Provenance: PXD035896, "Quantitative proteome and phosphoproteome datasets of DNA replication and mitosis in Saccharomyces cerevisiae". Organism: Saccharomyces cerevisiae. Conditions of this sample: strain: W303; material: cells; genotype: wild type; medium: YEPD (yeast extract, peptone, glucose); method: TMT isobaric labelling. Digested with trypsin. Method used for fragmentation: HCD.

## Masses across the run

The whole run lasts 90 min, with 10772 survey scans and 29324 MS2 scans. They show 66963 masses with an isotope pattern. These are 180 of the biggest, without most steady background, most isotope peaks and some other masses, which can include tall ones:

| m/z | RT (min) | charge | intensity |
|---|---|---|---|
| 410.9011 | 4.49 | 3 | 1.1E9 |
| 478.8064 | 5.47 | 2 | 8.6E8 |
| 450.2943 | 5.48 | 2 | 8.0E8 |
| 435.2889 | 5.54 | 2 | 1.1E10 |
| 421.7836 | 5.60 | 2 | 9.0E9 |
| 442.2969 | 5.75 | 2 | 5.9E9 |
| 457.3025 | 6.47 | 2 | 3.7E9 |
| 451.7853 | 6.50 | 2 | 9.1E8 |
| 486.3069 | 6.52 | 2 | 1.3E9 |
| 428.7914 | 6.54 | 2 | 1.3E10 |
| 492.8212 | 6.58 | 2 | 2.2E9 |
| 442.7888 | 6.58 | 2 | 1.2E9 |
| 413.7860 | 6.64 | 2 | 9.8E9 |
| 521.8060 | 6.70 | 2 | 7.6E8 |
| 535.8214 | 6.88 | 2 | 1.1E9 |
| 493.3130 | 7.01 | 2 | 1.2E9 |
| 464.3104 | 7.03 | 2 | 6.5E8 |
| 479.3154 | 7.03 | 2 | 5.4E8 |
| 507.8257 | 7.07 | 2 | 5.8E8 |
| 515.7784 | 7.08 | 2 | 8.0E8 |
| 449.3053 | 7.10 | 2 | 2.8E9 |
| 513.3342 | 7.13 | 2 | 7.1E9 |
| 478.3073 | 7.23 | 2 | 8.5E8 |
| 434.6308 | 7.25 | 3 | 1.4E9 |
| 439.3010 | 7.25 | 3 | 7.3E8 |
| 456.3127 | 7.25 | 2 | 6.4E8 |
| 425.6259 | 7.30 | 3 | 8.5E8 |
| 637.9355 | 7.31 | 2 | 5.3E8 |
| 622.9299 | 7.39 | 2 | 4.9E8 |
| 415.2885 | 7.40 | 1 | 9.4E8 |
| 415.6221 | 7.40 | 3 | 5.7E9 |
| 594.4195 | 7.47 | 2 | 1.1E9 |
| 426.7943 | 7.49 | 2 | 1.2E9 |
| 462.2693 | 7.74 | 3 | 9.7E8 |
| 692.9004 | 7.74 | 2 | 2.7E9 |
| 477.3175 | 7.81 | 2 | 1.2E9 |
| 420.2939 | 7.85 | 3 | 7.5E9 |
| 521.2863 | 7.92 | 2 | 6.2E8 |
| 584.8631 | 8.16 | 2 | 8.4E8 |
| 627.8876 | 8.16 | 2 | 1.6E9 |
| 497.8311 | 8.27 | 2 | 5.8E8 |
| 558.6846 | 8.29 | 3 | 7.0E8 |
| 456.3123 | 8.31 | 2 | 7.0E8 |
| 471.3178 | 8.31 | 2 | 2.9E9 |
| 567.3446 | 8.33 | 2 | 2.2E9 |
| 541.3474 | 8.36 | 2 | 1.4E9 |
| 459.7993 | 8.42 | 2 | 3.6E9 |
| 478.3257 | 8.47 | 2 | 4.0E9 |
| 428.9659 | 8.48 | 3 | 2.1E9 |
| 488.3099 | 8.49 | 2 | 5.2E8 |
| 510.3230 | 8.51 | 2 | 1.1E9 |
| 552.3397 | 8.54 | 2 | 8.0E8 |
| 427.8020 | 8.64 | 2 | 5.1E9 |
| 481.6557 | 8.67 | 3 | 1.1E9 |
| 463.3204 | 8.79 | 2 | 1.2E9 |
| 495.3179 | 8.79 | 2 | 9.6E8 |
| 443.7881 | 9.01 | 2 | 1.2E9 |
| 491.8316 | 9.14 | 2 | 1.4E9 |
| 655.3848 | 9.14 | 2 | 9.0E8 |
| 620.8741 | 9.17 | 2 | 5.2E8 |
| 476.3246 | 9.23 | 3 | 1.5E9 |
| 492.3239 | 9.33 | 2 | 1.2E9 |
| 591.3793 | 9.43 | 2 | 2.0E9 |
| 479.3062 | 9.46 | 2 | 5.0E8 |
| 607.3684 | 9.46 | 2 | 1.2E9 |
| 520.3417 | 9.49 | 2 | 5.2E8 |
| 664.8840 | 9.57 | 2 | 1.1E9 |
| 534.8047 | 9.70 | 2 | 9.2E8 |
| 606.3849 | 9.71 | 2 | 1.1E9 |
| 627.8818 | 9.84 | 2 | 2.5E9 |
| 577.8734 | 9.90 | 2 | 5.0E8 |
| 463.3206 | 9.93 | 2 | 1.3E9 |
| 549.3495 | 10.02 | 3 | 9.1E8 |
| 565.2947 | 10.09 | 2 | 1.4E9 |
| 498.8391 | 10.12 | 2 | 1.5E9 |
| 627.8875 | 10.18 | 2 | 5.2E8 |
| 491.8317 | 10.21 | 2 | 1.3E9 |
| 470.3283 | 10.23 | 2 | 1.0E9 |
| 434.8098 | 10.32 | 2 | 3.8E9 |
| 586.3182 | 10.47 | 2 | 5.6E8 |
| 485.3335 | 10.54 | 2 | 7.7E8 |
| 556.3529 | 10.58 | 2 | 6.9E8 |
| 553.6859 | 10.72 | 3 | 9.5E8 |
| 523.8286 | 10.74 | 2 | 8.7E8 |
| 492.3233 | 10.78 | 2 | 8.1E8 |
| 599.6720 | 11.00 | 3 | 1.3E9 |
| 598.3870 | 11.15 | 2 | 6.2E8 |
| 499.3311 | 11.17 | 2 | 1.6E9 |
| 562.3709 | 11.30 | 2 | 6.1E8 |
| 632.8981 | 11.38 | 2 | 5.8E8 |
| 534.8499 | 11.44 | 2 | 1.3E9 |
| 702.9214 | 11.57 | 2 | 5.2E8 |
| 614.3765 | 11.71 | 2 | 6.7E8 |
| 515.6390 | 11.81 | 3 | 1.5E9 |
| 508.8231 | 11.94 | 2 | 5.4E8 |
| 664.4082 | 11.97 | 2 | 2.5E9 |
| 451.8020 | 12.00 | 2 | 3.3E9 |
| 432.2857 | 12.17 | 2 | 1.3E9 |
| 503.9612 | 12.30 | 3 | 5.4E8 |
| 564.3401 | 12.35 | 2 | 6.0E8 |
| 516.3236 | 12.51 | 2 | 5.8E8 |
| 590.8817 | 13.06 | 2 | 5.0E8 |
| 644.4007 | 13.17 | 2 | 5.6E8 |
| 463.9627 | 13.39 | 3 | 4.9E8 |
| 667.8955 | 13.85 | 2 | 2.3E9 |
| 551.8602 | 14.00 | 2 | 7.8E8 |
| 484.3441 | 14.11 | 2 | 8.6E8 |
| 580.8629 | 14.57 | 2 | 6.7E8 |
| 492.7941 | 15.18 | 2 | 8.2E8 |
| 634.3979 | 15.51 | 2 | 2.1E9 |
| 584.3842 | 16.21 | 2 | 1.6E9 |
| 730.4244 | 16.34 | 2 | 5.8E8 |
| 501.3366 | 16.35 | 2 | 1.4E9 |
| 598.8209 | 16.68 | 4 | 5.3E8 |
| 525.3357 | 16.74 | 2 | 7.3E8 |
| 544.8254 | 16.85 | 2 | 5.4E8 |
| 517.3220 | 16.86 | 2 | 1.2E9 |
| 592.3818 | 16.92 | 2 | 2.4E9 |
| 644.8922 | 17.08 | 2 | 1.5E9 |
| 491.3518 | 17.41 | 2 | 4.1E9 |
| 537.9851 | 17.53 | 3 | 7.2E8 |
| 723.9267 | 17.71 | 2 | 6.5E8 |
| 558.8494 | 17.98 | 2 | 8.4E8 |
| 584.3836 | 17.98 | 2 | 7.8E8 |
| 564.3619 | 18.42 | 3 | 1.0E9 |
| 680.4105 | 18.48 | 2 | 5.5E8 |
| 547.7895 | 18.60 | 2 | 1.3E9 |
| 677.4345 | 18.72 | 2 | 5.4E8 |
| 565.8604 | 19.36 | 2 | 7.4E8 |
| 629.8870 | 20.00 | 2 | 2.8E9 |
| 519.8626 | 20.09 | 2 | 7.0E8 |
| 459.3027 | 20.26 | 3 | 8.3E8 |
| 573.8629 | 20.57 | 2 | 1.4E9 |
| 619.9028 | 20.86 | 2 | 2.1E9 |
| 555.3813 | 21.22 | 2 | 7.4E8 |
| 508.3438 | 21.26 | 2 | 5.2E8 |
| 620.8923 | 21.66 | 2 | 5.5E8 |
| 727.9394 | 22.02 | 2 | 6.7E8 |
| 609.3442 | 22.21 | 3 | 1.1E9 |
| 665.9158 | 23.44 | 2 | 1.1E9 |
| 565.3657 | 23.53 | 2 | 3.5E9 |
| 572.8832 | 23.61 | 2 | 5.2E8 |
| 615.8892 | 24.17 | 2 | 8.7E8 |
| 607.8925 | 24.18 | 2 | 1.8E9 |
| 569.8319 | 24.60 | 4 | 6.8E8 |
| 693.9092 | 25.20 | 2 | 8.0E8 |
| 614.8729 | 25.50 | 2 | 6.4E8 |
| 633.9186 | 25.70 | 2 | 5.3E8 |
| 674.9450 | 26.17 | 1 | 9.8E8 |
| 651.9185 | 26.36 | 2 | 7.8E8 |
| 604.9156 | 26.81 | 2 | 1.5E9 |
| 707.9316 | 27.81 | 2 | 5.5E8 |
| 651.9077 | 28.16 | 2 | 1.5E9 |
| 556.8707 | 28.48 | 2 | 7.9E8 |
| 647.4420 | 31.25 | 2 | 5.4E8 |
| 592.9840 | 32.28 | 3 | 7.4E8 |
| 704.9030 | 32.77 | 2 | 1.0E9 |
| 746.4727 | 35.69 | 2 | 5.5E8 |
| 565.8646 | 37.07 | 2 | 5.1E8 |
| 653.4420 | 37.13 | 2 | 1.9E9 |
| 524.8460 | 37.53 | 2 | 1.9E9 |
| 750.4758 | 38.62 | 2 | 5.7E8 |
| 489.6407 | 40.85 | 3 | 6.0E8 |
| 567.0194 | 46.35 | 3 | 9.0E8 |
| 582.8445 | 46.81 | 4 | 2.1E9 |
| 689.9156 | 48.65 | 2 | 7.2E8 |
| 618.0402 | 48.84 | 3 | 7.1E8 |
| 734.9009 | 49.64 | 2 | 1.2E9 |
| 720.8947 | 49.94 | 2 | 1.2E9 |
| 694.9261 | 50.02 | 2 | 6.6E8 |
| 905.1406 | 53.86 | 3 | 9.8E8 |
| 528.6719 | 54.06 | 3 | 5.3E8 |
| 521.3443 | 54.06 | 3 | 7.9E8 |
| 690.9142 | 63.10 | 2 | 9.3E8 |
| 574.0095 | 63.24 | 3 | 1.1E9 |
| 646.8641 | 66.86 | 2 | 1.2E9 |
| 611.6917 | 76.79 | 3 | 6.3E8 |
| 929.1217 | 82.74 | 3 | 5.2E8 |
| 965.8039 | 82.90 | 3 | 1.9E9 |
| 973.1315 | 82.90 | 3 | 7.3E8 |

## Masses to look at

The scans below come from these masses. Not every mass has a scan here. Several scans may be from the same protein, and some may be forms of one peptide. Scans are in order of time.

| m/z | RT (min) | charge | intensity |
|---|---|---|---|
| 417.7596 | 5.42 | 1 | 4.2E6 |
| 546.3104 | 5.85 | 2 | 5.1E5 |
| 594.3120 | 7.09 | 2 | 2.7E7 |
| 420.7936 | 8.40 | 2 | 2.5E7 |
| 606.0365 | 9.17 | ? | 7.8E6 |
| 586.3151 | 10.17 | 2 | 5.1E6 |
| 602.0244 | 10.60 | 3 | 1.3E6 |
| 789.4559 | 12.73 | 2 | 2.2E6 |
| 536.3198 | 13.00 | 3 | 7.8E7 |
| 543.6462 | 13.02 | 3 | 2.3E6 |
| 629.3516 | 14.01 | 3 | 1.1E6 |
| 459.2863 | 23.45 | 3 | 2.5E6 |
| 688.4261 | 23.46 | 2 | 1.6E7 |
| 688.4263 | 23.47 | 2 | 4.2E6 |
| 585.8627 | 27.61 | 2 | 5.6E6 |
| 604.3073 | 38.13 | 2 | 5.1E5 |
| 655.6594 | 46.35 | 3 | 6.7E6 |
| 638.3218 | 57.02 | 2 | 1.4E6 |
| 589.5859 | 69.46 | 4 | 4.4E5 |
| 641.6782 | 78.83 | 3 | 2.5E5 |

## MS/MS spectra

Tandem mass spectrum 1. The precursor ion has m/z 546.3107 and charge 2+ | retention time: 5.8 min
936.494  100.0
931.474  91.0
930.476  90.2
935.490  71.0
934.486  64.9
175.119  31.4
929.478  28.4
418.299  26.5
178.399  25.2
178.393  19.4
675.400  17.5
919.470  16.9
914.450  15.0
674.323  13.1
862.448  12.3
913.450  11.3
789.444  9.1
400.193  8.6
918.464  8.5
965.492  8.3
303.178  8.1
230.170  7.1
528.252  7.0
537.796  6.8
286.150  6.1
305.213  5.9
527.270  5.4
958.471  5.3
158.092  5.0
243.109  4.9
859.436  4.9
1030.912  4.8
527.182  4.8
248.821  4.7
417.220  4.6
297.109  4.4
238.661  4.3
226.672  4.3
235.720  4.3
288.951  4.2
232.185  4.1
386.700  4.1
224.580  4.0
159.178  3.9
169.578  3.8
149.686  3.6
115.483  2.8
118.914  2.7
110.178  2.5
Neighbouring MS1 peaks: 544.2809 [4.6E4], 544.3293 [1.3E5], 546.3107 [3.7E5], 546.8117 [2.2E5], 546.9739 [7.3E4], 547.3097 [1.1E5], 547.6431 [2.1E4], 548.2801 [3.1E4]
Interpreted peaks: no assignments
Candidate: no reliable match

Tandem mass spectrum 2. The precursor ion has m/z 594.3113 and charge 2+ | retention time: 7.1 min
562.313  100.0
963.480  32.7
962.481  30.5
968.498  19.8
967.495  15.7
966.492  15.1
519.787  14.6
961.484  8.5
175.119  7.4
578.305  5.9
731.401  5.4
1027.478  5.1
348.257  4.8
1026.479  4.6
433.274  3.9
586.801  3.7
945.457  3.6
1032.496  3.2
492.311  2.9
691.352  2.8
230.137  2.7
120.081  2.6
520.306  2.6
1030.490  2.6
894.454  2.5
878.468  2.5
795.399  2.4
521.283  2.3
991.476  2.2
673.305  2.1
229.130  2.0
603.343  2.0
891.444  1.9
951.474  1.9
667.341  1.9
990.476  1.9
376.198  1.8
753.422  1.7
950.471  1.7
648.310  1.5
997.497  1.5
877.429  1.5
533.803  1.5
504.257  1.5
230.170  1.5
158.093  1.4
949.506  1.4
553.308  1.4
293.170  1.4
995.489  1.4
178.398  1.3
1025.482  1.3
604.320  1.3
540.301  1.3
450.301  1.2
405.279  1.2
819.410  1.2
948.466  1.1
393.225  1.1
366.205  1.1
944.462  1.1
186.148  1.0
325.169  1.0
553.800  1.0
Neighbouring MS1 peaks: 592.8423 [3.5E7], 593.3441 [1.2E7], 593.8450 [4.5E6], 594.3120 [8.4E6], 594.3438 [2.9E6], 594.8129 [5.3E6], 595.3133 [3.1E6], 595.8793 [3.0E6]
Interpreted peaks: 120.081: imm. F; 158.093: y1-NH3; 175.119: y1; 229.130: y2-NH3; 376.198: y3-NH3; 393.225: y3; 405.279: a1; 433.274: b1; 492.311: a2; 504.257: y4-NH3; 520.306: b2; 521.283: y4; 562.313: precursor-CH4SO^2+; 603.343: b3-CH4SO; 604.320: y5-CH4SO; 667.341: b3; 691.352: y6-CH4SO; 731.401: b4-CH4SO; 795.399: b4; 878.468: b5-CH4SO; 949.506: b6-CH4SO; 995.489: b6-H2O
Candidate: [+304.2071]-QSM[+15.9949]QFAR
How sure: fairly confident

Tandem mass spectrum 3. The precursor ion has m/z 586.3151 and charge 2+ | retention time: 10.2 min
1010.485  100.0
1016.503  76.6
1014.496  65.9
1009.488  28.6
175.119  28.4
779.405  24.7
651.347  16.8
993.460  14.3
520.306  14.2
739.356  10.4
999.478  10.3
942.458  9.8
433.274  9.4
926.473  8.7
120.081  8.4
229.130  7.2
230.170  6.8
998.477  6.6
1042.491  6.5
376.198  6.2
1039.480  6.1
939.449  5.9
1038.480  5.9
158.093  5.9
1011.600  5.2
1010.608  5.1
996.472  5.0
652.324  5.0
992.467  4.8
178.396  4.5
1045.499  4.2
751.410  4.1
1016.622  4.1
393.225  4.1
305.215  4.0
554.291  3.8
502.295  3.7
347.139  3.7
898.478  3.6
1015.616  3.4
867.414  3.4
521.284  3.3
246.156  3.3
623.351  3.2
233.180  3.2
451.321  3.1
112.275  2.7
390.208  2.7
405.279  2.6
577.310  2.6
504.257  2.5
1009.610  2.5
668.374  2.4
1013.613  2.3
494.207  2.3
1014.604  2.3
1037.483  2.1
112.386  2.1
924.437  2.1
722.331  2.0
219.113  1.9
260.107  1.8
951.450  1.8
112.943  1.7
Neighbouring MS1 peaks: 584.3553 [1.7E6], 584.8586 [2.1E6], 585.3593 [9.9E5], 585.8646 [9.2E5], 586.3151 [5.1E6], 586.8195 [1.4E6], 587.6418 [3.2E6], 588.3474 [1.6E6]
Against scan 2, this peptide measures about 15.99 Da lighter. Shared peaks include that scan's b1, b2, y1, y3 and y4. Moved by the same mass: that scan's b3 to 651.347, b4 to 779.405.
Interpreted peaks: 120.081: imm. F; 158.093: y1-NH3; 175.119: y1; 229.130: y2-NH3; 246.156: y2; 305.215: cleaved tag; 347.139: int SMQ; 376.198: y3-NH3; 393.225: y3; 405.279: a1; 433.274: b1; 494.207: int SMQF; 502.295: b2-H2O; 504.257: y4-NH3; 520.306: b2; 521.284: y4; 577.310: precursor-H2O^2+; 623.351: a3; 651.347: b3; 652.324: y5; 722.331: y6-NH3; 739.356: y6; 751.410: a4; 779.405: b4; 898.478: a5; 926.473: b5
Candidate: [+304.2071]-QSMQFAR
How sure: confident

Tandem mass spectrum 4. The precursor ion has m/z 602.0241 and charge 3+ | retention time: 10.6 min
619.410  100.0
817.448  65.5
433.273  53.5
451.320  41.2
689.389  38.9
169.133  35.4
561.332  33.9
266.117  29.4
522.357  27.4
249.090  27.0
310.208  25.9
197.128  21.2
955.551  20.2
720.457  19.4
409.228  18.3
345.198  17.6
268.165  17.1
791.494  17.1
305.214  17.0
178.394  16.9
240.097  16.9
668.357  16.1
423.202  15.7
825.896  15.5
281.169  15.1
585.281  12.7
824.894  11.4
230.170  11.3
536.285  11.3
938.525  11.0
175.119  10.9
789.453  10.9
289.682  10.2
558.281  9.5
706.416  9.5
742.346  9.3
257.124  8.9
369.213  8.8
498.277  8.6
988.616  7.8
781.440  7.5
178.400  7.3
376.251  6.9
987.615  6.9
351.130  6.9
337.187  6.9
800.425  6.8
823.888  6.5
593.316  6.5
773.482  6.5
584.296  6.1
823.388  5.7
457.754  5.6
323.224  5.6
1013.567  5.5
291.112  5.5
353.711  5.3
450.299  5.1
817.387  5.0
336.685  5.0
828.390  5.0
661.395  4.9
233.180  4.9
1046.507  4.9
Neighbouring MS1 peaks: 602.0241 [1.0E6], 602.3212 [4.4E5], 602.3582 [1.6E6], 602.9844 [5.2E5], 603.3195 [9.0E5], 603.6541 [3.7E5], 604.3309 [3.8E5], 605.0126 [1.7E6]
Interpreted peaks: 169.133: int PV-CO; 197.128: int PV; 257.124: int QQ; 268.165: int PVA; 305.214: cleaved tag; 310.208: y3^2+; 369.213: int PVAT; 433.273: b1; 451.320: y1; 522.357: y2; 561.332: b2; 619.410: y3; 661.395: a3; 689.389: b3; 720.457: y4; 773.482: y5-H2O; 789.453: a4; 791.494: y5; 800.425: b4-NH3; 817.448: b4; 987.615: y7; 988.616: y7 M+1; 1013.567: b6
Candidate: [+304.2071]-QQQQPVATPAK[+304.2071]
How sure: confident

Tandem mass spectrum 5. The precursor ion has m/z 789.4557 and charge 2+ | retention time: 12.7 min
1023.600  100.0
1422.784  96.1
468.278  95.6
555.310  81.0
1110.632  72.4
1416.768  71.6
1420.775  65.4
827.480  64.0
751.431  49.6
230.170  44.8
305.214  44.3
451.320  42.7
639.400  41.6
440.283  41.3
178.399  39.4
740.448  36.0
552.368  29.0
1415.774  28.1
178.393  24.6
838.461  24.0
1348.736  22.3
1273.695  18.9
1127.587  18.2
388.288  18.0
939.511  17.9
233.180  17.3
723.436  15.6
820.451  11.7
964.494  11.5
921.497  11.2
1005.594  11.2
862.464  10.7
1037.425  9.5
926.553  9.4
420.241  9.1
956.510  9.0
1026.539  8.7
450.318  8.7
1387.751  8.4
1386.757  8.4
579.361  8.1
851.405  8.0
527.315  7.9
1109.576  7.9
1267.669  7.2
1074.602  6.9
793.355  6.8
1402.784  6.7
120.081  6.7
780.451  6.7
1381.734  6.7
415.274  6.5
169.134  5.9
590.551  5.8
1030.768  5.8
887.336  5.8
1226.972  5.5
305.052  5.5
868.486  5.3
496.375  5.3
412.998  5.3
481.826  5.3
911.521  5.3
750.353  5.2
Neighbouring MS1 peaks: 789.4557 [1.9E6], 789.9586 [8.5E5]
Interpreted peaks: 305.214: cleaved tag; 440.283: a1; 451.320: y1; 468.278: b1; 527.315: a2; 552.368: y2; 555.310: b2; 639.400: y3; 723.436: a4; 740.448: y4; 751.431: b4; 780.451: precursor-H2O^2+; 820.451: b5-H2O; 827.480: y5; 838.461: b5; 911.521: a6; 921.497: b6-H2O; 926.553: y6; 939.511: b6; 1005.594: y7-H2O; 1023.600: y7; 1026.539: b7; 1109.576: b8-H2O; 1110.632: y8; 1127.587: b8
Candidate: [+304.2071]-YSPVSTSTK[+304.2071]
How sure: confident

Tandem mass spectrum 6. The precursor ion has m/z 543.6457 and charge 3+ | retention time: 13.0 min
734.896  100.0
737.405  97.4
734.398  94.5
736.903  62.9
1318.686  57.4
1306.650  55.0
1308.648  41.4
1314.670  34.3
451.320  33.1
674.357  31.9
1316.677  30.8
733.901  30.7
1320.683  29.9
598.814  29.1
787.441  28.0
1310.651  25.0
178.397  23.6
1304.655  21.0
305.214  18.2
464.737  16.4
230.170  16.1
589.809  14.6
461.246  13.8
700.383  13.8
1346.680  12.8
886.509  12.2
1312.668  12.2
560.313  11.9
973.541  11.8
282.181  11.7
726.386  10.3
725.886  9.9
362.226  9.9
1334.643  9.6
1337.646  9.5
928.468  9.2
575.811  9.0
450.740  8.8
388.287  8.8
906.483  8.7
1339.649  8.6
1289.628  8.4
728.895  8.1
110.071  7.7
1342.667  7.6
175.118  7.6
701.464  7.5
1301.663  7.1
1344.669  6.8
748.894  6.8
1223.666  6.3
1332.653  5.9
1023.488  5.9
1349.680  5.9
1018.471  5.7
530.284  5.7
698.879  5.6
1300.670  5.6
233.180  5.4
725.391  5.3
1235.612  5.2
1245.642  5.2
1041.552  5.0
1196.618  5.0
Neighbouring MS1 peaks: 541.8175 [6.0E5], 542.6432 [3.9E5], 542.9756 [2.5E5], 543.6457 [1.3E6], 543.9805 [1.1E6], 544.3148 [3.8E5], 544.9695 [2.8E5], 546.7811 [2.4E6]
Interpreted peaks: no assignments
Candidate: no confident match

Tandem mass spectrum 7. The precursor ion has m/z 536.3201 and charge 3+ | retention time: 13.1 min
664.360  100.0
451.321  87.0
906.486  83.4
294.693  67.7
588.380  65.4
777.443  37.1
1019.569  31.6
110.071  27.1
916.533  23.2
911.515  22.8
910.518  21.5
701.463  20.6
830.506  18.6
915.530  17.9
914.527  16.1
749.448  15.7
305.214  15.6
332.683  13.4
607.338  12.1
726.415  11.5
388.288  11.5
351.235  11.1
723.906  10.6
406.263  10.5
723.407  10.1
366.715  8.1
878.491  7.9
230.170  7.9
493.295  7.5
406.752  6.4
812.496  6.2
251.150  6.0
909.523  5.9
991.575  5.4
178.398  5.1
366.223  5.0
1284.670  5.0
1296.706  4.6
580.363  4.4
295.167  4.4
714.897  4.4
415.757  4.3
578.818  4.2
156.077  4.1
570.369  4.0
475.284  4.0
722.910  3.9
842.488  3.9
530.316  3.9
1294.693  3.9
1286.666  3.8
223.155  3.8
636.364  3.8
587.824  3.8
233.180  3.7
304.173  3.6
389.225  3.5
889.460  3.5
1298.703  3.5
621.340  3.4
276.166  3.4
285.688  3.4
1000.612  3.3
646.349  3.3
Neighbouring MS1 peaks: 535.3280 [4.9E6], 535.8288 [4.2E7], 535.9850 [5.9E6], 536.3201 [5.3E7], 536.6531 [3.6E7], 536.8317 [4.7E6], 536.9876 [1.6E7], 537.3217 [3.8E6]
Interpreted peaks: 110.071: imm. H; 223.155: int LH-CO; 251.150: int LH; 294.693: y2^2+; 305.214: cleaved tag; 351.235: y3^2+; 406.263: b1; 406.752: y4-H2O^2+; 415.757: y4^2+; 451.321: y1; 475.284: b2-H2O; 493.295: b2; 530.316: precursor-H2O^3+; 570.369: y2-H2O; 578.818: b8^2+; 588.380: y2; 607.338: b3; 636.364: a4; 646.349: b4-H2O; 664.360: b4; 701.463: y3; 749.448: a5; 777.443: b5; 812.496: y4-H2O; 830.506: y4; 878.491: a6; 889.460: b6-NH3; 906.486: b6; 991.575: a7; 1000.612: y6; 1019.569: b7
Candidate: [+304.2071]-TSNGIELHK[+304.2071]
How sure: confident

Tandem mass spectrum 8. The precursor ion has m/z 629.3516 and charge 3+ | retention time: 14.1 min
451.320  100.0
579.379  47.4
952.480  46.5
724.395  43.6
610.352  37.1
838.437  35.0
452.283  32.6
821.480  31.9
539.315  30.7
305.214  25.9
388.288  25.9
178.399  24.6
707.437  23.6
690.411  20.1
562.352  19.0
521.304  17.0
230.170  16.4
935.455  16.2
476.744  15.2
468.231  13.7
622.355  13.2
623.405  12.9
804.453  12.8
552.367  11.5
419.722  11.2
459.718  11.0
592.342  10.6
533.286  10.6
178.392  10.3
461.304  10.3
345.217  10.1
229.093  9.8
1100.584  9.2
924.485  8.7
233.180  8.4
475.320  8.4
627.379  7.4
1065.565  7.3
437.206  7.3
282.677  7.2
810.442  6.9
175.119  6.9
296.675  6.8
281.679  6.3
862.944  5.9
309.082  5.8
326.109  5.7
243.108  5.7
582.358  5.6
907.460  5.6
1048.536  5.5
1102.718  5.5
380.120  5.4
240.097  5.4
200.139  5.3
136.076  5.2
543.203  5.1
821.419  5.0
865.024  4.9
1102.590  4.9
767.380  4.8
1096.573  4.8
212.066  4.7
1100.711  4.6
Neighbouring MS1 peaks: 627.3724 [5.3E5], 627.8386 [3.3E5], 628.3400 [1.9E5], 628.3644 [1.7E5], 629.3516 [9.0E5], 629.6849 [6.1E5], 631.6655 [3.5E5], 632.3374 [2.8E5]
Interpreted peaks: 229.093: int NN; 243.108: int NQ; 281.679: y2-NH3^2+; 305.214: cleaved tag; 451.320: y1; 452.283: b1; 521.304: b2-H2O; 539.315: b2; 562.352: y2-NH3; 579.379: y2; 582.358: a3; 592.342: b3-H2O; 610.352: b3; 690.411: y3-NH3; 707.437: y3; 724.395: b4; 804.453: y4-NH3; 810.442: a5; 821.419: b5-NH3; 821.480: y4; 838.437: b5; 924.485: a6; 935.455: b6-NH3; 952.480: b6; 1048.536: b7-NH3; 1065.565: b7
Candidate: [+304.2071]-FSANNNLNQQK[+304.2071]
How sure: confident

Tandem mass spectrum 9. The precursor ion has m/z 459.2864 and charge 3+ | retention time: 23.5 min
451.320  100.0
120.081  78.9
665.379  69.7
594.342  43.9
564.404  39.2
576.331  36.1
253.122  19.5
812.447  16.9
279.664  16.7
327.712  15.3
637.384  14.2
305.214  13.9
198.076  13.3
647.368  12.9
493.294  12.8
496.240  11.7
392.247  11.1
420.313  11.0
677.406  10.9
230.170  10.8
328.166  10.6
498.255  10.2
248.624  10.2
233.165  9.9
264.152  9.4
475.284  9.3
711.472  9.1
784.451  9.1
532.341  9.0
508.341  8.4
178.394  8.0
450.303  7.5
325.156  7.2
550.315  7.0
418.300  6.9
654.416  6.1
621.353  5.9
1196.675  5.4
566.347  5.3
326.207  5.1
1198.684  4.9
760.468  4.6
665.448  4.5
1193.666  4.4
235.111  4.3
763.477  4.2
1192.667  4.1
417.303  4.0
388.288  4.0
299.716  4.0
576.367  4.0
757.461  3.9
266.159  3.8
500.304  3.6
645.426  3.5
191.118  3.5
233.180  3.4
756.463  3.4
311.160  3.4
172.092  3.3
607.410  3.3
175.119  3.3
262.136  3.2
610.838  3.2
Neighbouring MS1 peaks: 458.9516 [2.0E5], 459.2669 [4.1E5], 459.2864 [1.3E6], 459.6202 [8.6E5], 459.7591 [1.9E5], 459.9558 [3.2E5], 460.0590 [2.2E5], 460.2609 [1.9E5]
Interpreted peaks: 120.081: imm. F; 305.214: cleaved tag; 392.247: b1; 451.320: y1; 475.284: b2-H2O; 493.294: b2; 564.404: y2; 566.347: a3; 576.331: b3-H2O; 594.342: b3; 637.384: a4; 647.368: b4-H2O; 665.379: b4; 711.472: y3; 784.451: a5; 812.447: b5
Candidate: [+304.2071]-STTAFLK[+304.2071]
How sure: confident

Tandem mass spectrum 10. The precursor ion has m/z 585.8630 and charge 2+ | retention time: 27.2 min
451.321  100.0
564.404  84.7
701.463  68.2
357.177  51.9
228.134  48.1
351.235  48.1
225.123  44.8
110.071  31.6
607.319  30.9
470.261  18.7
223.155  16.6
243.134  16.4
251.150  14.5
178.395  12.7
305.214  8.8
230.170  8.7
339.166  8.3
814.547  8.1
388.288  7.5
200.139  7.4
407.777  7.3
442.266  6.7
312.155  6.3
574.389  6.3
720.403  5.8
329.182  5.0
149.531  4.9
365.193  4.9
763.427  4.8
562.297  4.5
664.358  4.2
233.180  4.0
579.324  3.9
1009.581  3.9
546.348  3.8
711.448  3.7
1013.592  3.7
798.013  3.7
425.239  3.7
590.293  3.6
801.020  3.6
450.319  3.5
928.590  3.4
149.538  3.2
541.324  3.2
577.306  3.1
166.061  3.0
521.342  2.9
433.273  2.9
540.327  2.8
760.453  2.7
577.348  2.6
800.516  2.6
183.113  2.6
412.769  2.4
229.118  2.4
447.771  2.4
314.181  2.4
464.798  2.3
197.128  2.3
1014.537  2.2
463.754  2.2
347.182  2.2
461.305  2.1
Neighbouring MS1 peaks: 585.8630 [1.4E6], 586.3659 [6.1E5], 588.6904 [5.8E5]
Interpreted peaks: 110.071: imm. H; 200.139: int LN-CO; 223.155: int IH-CO; 225.123: b2-H2O; 228.134: int LN; 243.134: b2; 251.150: int IH; 305.214: cleaved tag; 329.182: a3; 339.166: b3-H2O; 357.177: b3; 365.193: int NIH; 407.777: y4^2+; 442.266: a4; 451.321: y1; 464.798: y5^2+; 470.261: b4; 521.342: y6^2+; 564.404: y2; 577.348: precursor-NH3^2+; 579.324: a5; 590.293: b5-NH3; 607.319: b5; 701.463: y3; 720.403: b6; 814.547: y4; 928.590: y5
Candidate: [+42.0106]-SLNIHIK[+304.2071]
How sure: confident

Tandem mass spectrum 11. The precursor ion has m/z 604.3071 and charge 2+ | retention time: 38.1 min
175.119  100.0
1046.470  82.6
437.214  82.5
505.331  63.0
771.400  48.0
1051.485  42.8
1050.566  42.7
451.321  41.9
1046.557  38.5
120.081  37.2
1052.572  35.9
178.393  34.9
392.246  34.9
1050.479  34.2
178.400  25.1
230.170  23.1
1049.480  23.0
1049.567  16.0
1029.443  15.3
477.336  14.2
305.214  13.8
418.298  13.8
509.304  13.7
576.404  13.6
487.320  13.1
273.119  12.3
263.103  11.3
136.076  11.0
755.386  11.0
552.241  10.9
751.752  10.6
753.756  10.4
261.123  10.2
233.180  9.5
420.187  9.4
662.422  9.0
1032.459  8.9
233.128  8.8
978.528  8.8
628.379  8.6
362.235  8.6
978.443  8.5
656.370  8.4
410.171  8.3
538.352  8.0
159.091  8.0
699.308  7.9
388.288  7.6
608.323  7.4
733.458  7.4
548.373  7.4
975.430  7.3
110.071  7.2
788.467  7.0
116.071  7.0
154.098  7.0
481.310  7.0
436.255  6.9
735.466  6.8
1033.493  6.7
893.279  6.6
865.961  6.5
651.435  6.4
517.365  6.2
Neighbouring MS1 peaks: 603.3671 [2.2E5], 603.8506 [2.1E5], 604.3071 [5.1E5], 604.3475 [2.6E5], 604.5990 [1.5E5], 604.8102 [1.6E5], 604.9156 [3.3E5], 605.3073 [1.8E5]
Interpreted peaks: 120.081: imm. F; 175.119: y1; 273.119: y2-NH3; 305.214: cleaved tag; 362.235: b1; 410.171: int FFD; 420.187: y3-NH3; 437.214: y3; 481.310: a2; 509.304: b2; 552.241: y4; 628.379: a3; 656.370: b3; 699.308: y5; 771.400: b4; 1033.493: b6
Candidate: [+304.2071]-GFFDFDR
How sure: fairly confident

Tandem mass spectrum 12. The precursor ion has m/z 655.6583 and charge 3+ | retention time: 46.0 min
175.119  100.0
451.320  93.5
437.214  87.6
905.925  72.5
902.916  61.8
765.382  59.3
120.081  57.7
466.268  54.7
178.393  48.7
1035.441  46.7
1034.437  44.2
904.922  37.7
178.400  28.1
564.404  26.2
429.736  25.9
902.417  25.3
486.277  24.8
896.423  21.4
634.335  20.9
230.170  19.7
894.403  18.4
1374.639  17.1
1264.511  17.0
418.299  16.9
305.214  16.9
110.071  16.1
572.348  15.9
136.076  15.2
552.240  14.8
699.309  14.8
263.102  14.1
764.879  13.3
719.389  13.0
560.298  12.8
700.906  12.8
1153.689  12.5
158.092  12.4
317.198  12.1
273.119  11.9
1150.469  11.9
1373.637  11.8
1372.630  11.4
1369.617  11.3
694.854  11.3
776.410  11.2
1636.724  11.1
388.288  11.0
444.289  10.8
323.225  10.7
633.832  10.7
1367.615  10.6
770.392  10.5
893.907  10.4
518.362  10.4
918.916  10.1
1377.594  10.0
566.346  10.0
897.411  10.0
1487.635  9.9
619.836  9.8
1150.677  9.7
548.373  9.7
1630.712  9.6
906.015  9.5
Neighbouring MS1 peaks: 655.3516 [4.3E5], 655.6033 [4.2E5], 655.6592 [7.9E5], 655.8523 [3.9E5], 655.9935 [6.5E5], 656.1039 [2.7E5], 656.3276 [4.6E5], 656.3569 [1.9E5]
Compared with scan 11, this peptide measures about 757.35 Da heavier. Shared peaks include that scan's y1, y3, y4 and y5.
Interpreted peaks: 120.081: imm. F; 158.092: y1-NH3; 175.119: y1; 273.119: y2-NH3; 305.214: cleaved tag; 437.214: y3; 466.268: b5^2+; 552.240: y4; 560.298: b7^2+; 572.348: b2-NH3; 633.832: b8^2+; 699.309: y5; 764.879: b10^2+; 1034.437: y8; 1035.441: y8 M+1; 1487.635: y12-NH3
Candidate: [+304.2071]-RQLNDMGFFDFDR
How sure: confident

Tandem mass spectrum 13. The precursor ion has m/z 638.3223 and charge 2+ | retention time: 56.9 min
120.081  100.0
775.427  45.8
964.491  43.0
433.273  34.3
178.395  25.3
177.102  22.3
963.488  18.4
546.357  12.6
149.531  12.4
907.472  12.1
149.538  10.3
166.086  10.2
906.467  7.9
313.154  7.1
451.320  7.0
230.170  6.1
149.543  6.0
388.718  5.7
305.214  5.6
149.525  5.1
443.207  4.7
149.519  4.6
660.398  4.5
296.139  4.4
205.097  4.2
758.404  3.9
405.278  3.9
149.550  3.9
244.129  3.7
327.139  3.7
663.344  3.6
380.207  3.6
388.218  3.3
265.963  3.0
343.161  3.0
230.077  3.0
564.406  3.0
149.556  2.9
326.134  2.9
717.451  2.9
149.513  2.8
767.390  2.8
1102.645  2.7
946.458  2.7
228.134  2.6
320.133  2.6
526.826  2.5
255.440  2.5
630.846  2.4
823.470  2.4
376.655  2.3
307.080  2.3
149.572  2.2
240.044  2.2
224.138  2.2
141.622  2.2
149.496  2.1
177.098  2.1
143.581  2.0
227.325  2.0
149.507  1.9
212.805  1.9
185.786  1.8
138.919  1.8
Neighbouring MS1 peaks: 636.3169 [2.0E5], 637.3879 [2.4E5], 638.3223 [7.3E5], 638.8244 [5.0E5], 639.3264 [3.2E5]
Interpreted peaks: 120.081: imm. F; 166.086: y1; 177.102: int GF-CO; 205.097: int GF; 228.134: int LN; 230.077: int ND; 305.214: cleaved tag; 313.154: y2; 343.161: int LND; 405.278: a1; 433.273: b1; 546.357: b2; 660.398: b3; 758.404: b4-NH3; 775.427: b4; 906.467: b5; 946.458: b6-NH3; 963.488: b6
Candidate: [+304.2071]-QLNDMGFF
How sure: confident

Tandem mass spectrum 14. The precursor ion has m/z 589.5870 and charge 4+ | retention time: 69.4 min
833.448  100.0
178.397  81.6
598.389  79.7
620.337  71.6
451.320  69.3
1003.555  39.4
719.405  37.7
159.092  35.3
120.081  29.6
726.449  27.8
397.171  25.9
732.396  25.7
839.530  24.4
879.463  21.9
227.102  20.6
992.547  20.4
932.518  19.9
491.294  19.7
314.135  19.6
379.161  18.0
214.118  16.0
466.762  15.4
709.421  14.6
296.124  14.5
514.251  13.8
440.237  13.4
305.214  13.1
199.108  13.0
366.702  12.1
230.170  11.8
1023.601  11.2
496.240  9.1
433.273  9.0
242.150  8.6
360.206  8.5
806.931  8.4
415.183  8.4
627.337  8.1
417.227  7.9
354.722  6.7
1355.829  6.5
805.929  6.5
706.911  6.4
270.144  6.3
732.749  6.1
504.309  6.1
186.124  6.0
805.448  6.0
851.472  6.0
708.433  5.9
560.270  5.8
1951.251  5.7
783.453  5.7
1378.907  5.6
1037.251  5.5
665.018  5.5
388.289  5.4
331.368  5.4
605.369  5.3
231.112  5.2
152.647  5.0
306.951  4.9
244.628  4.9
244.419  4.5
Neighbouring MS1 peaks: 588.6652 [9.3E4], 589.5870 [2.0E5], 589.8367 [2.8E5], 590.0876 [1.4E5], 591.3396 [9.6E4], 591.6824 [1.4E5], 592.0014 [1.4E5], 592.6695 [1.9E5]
Interpreted peaks: 120.081: imm. F; 159.092: imm. W; 186.124: int VN-CO; 199.108: int PE-CO; 214.118: int VN; 227.102: int PE; 242.150: int LQ; 296.124: int PES-H2O; 305.214: cleaved tag; 314.135: int PES; 415.183: int PEST; 451.320: y1; 491.294: b1; 514.251: int PESTV; 598.389: y2; 620.337: b2; 627.337: int PESTVL; 708.433: y3-H2O; 709.421: y3-NH3; 719.405: b3; 726.449: y3; 805.448: a4; 833.448: b4; 839.530: y4; 932.518: b5; 1003.555: b6
Candidate: [+304.2071]-WEVNVAPESTVLQFK[+304.2071]
How sure: confident

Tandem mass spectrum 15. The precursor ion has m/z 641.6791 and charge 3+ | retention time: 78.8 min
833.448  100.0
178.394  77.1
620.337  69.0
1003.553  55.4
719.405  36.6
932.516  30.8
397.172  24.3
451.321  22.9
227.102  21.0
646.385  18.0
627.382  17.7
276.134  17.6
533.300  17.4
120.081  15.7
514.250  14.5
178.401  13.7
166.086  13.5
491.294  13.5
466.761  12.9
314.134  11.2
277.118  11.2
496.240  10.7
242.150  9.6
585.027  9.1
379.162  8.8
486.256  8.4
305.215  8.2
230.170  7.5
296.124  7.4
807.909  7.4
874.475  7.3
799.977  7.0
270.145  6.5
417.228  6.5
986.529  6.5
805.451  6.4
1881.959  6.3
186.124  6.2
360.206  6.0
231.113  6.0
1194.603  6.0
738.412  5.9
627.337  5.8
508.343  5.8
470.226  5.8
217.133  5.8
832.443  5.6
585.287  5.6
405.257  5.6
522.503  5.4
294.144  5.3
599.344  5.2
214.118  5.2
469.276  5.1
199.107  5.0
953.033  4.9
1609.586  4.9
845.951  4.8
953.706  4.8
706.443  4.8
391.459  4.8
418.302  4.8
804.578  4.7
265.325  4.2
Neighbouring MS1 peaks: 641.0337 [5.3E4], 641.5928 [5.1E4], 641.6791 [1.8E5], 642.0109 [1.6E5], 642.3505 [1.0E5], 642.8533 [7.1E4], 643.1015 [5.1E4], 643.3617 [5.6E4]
Compared with scan 14, this peptide measures about 432.30 Da lighter. Shared peaks include that scan's b1, b2, b3, b4, b5 and b6. Moved by the same mass: scan 14's y2 to 166.086 (y1 here), y3 to 294.144 (y2 here).
Interpreted peaks: 120.081: imm. F; 166.086: y1; 186.124: int VN-CO; 199.107: int PE-CO; 214.118: int VN; 227.102: int PE; 242.150: int LQ; 276.134: y2-H2O; 277.118: y2-NH3; 294.144: y2; 296.124: int PES-H2O; 305.215: cleaved tag; 314.134: int PES; 491.294: b1; 514.250: int PESTV; 620.337: b2; 627.337: int PESTVL; 719.405: b3; 805.451: a4; 833.448: b4; 932.516: b5; 986.529: b6-NH3; 1003.553: b6
Candidate: [+304.2071]-WEVNVAPESTVLQF
How sure: confident

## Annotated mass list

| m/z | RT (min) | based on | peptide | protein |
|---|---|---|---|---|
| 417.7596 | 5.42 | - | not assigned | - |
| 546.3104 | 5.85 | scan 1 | not assigned | - |
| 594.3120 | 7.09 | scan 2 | [+304.2071]-QSM[+15.9949]QFAR | DSK2 |
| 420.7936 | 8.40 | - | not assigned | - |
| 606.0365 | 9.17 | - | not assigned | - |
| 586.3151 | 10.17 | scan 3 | [+304.2071]-QSMQFAR | DSK2 |
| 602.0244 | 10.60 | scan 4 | [+304.2071]-QQQQPVATPAK[+304.2071] | Conserved protein (A6ZTQ8) |
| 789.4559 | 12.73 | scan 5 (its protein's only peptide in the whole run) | [+304.2071]-YSPVSTSTK[+304.2071] | MRPL25 (rests on one peptide) |
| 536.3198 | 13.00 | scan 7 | [+304.2071]-TSNGIELHK[+304.2071] | Conserved protein (A6ZTQ8) |
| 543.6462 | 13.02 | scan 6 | not assigned | - |
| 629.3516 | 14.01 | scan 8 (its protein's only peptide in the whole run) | [+304.2071]-FSANNNLNQQK[+304.2071] | YBL081W (rests on one peptide) |
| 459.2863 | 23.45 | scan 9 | [+304.2071]-STTAFLK[+304.2071] | PAM18 |
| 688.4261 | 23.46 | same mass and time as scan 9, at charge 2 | [+304.2071]-STTAFLK[+304.2071] | PAM18 |
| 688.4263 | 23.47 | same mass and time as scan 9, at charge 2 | [+304.2071]-STTAFLK[+304.2071] | PAM18 |
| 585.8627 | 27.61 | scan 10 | [+42.0106]-SLNIHIK[+304.2071] | DSK2 |
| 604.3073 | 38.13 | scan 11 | [+304.2071]-GFFDFDR | DSK2 |
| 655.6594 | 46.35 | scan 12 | [+304.2071]-RQLNDMGFFDFDR | DSK2 |
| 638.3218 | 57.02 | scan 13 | [+304.2071]-QLNDMGFF | DSK2 |
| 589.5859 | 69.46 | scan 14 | [+304.2071]-WEVNVAPESTVLQFK[+304.2071] | DSK2 |
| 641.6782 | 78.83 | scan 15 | [+304.2071]-WEVNVAPESTVLQF | DSK2 |

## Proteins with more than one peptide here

- Scans 2, 3, 10, 11, 12, 13, 14 and 15: 7 peptides of Ubiquitin domain-containing protein DSK2 (DSK2, P48510). These scans cover residues 2-8, 14-28, 212-218 and 337-349 of its 373 residues.
- Scans 4 and 7: 2 peptides of Conserved protein (SCY_0651, A6ZTQ8). These scans cover residues 77-87 and 103-111 of its 148 residues.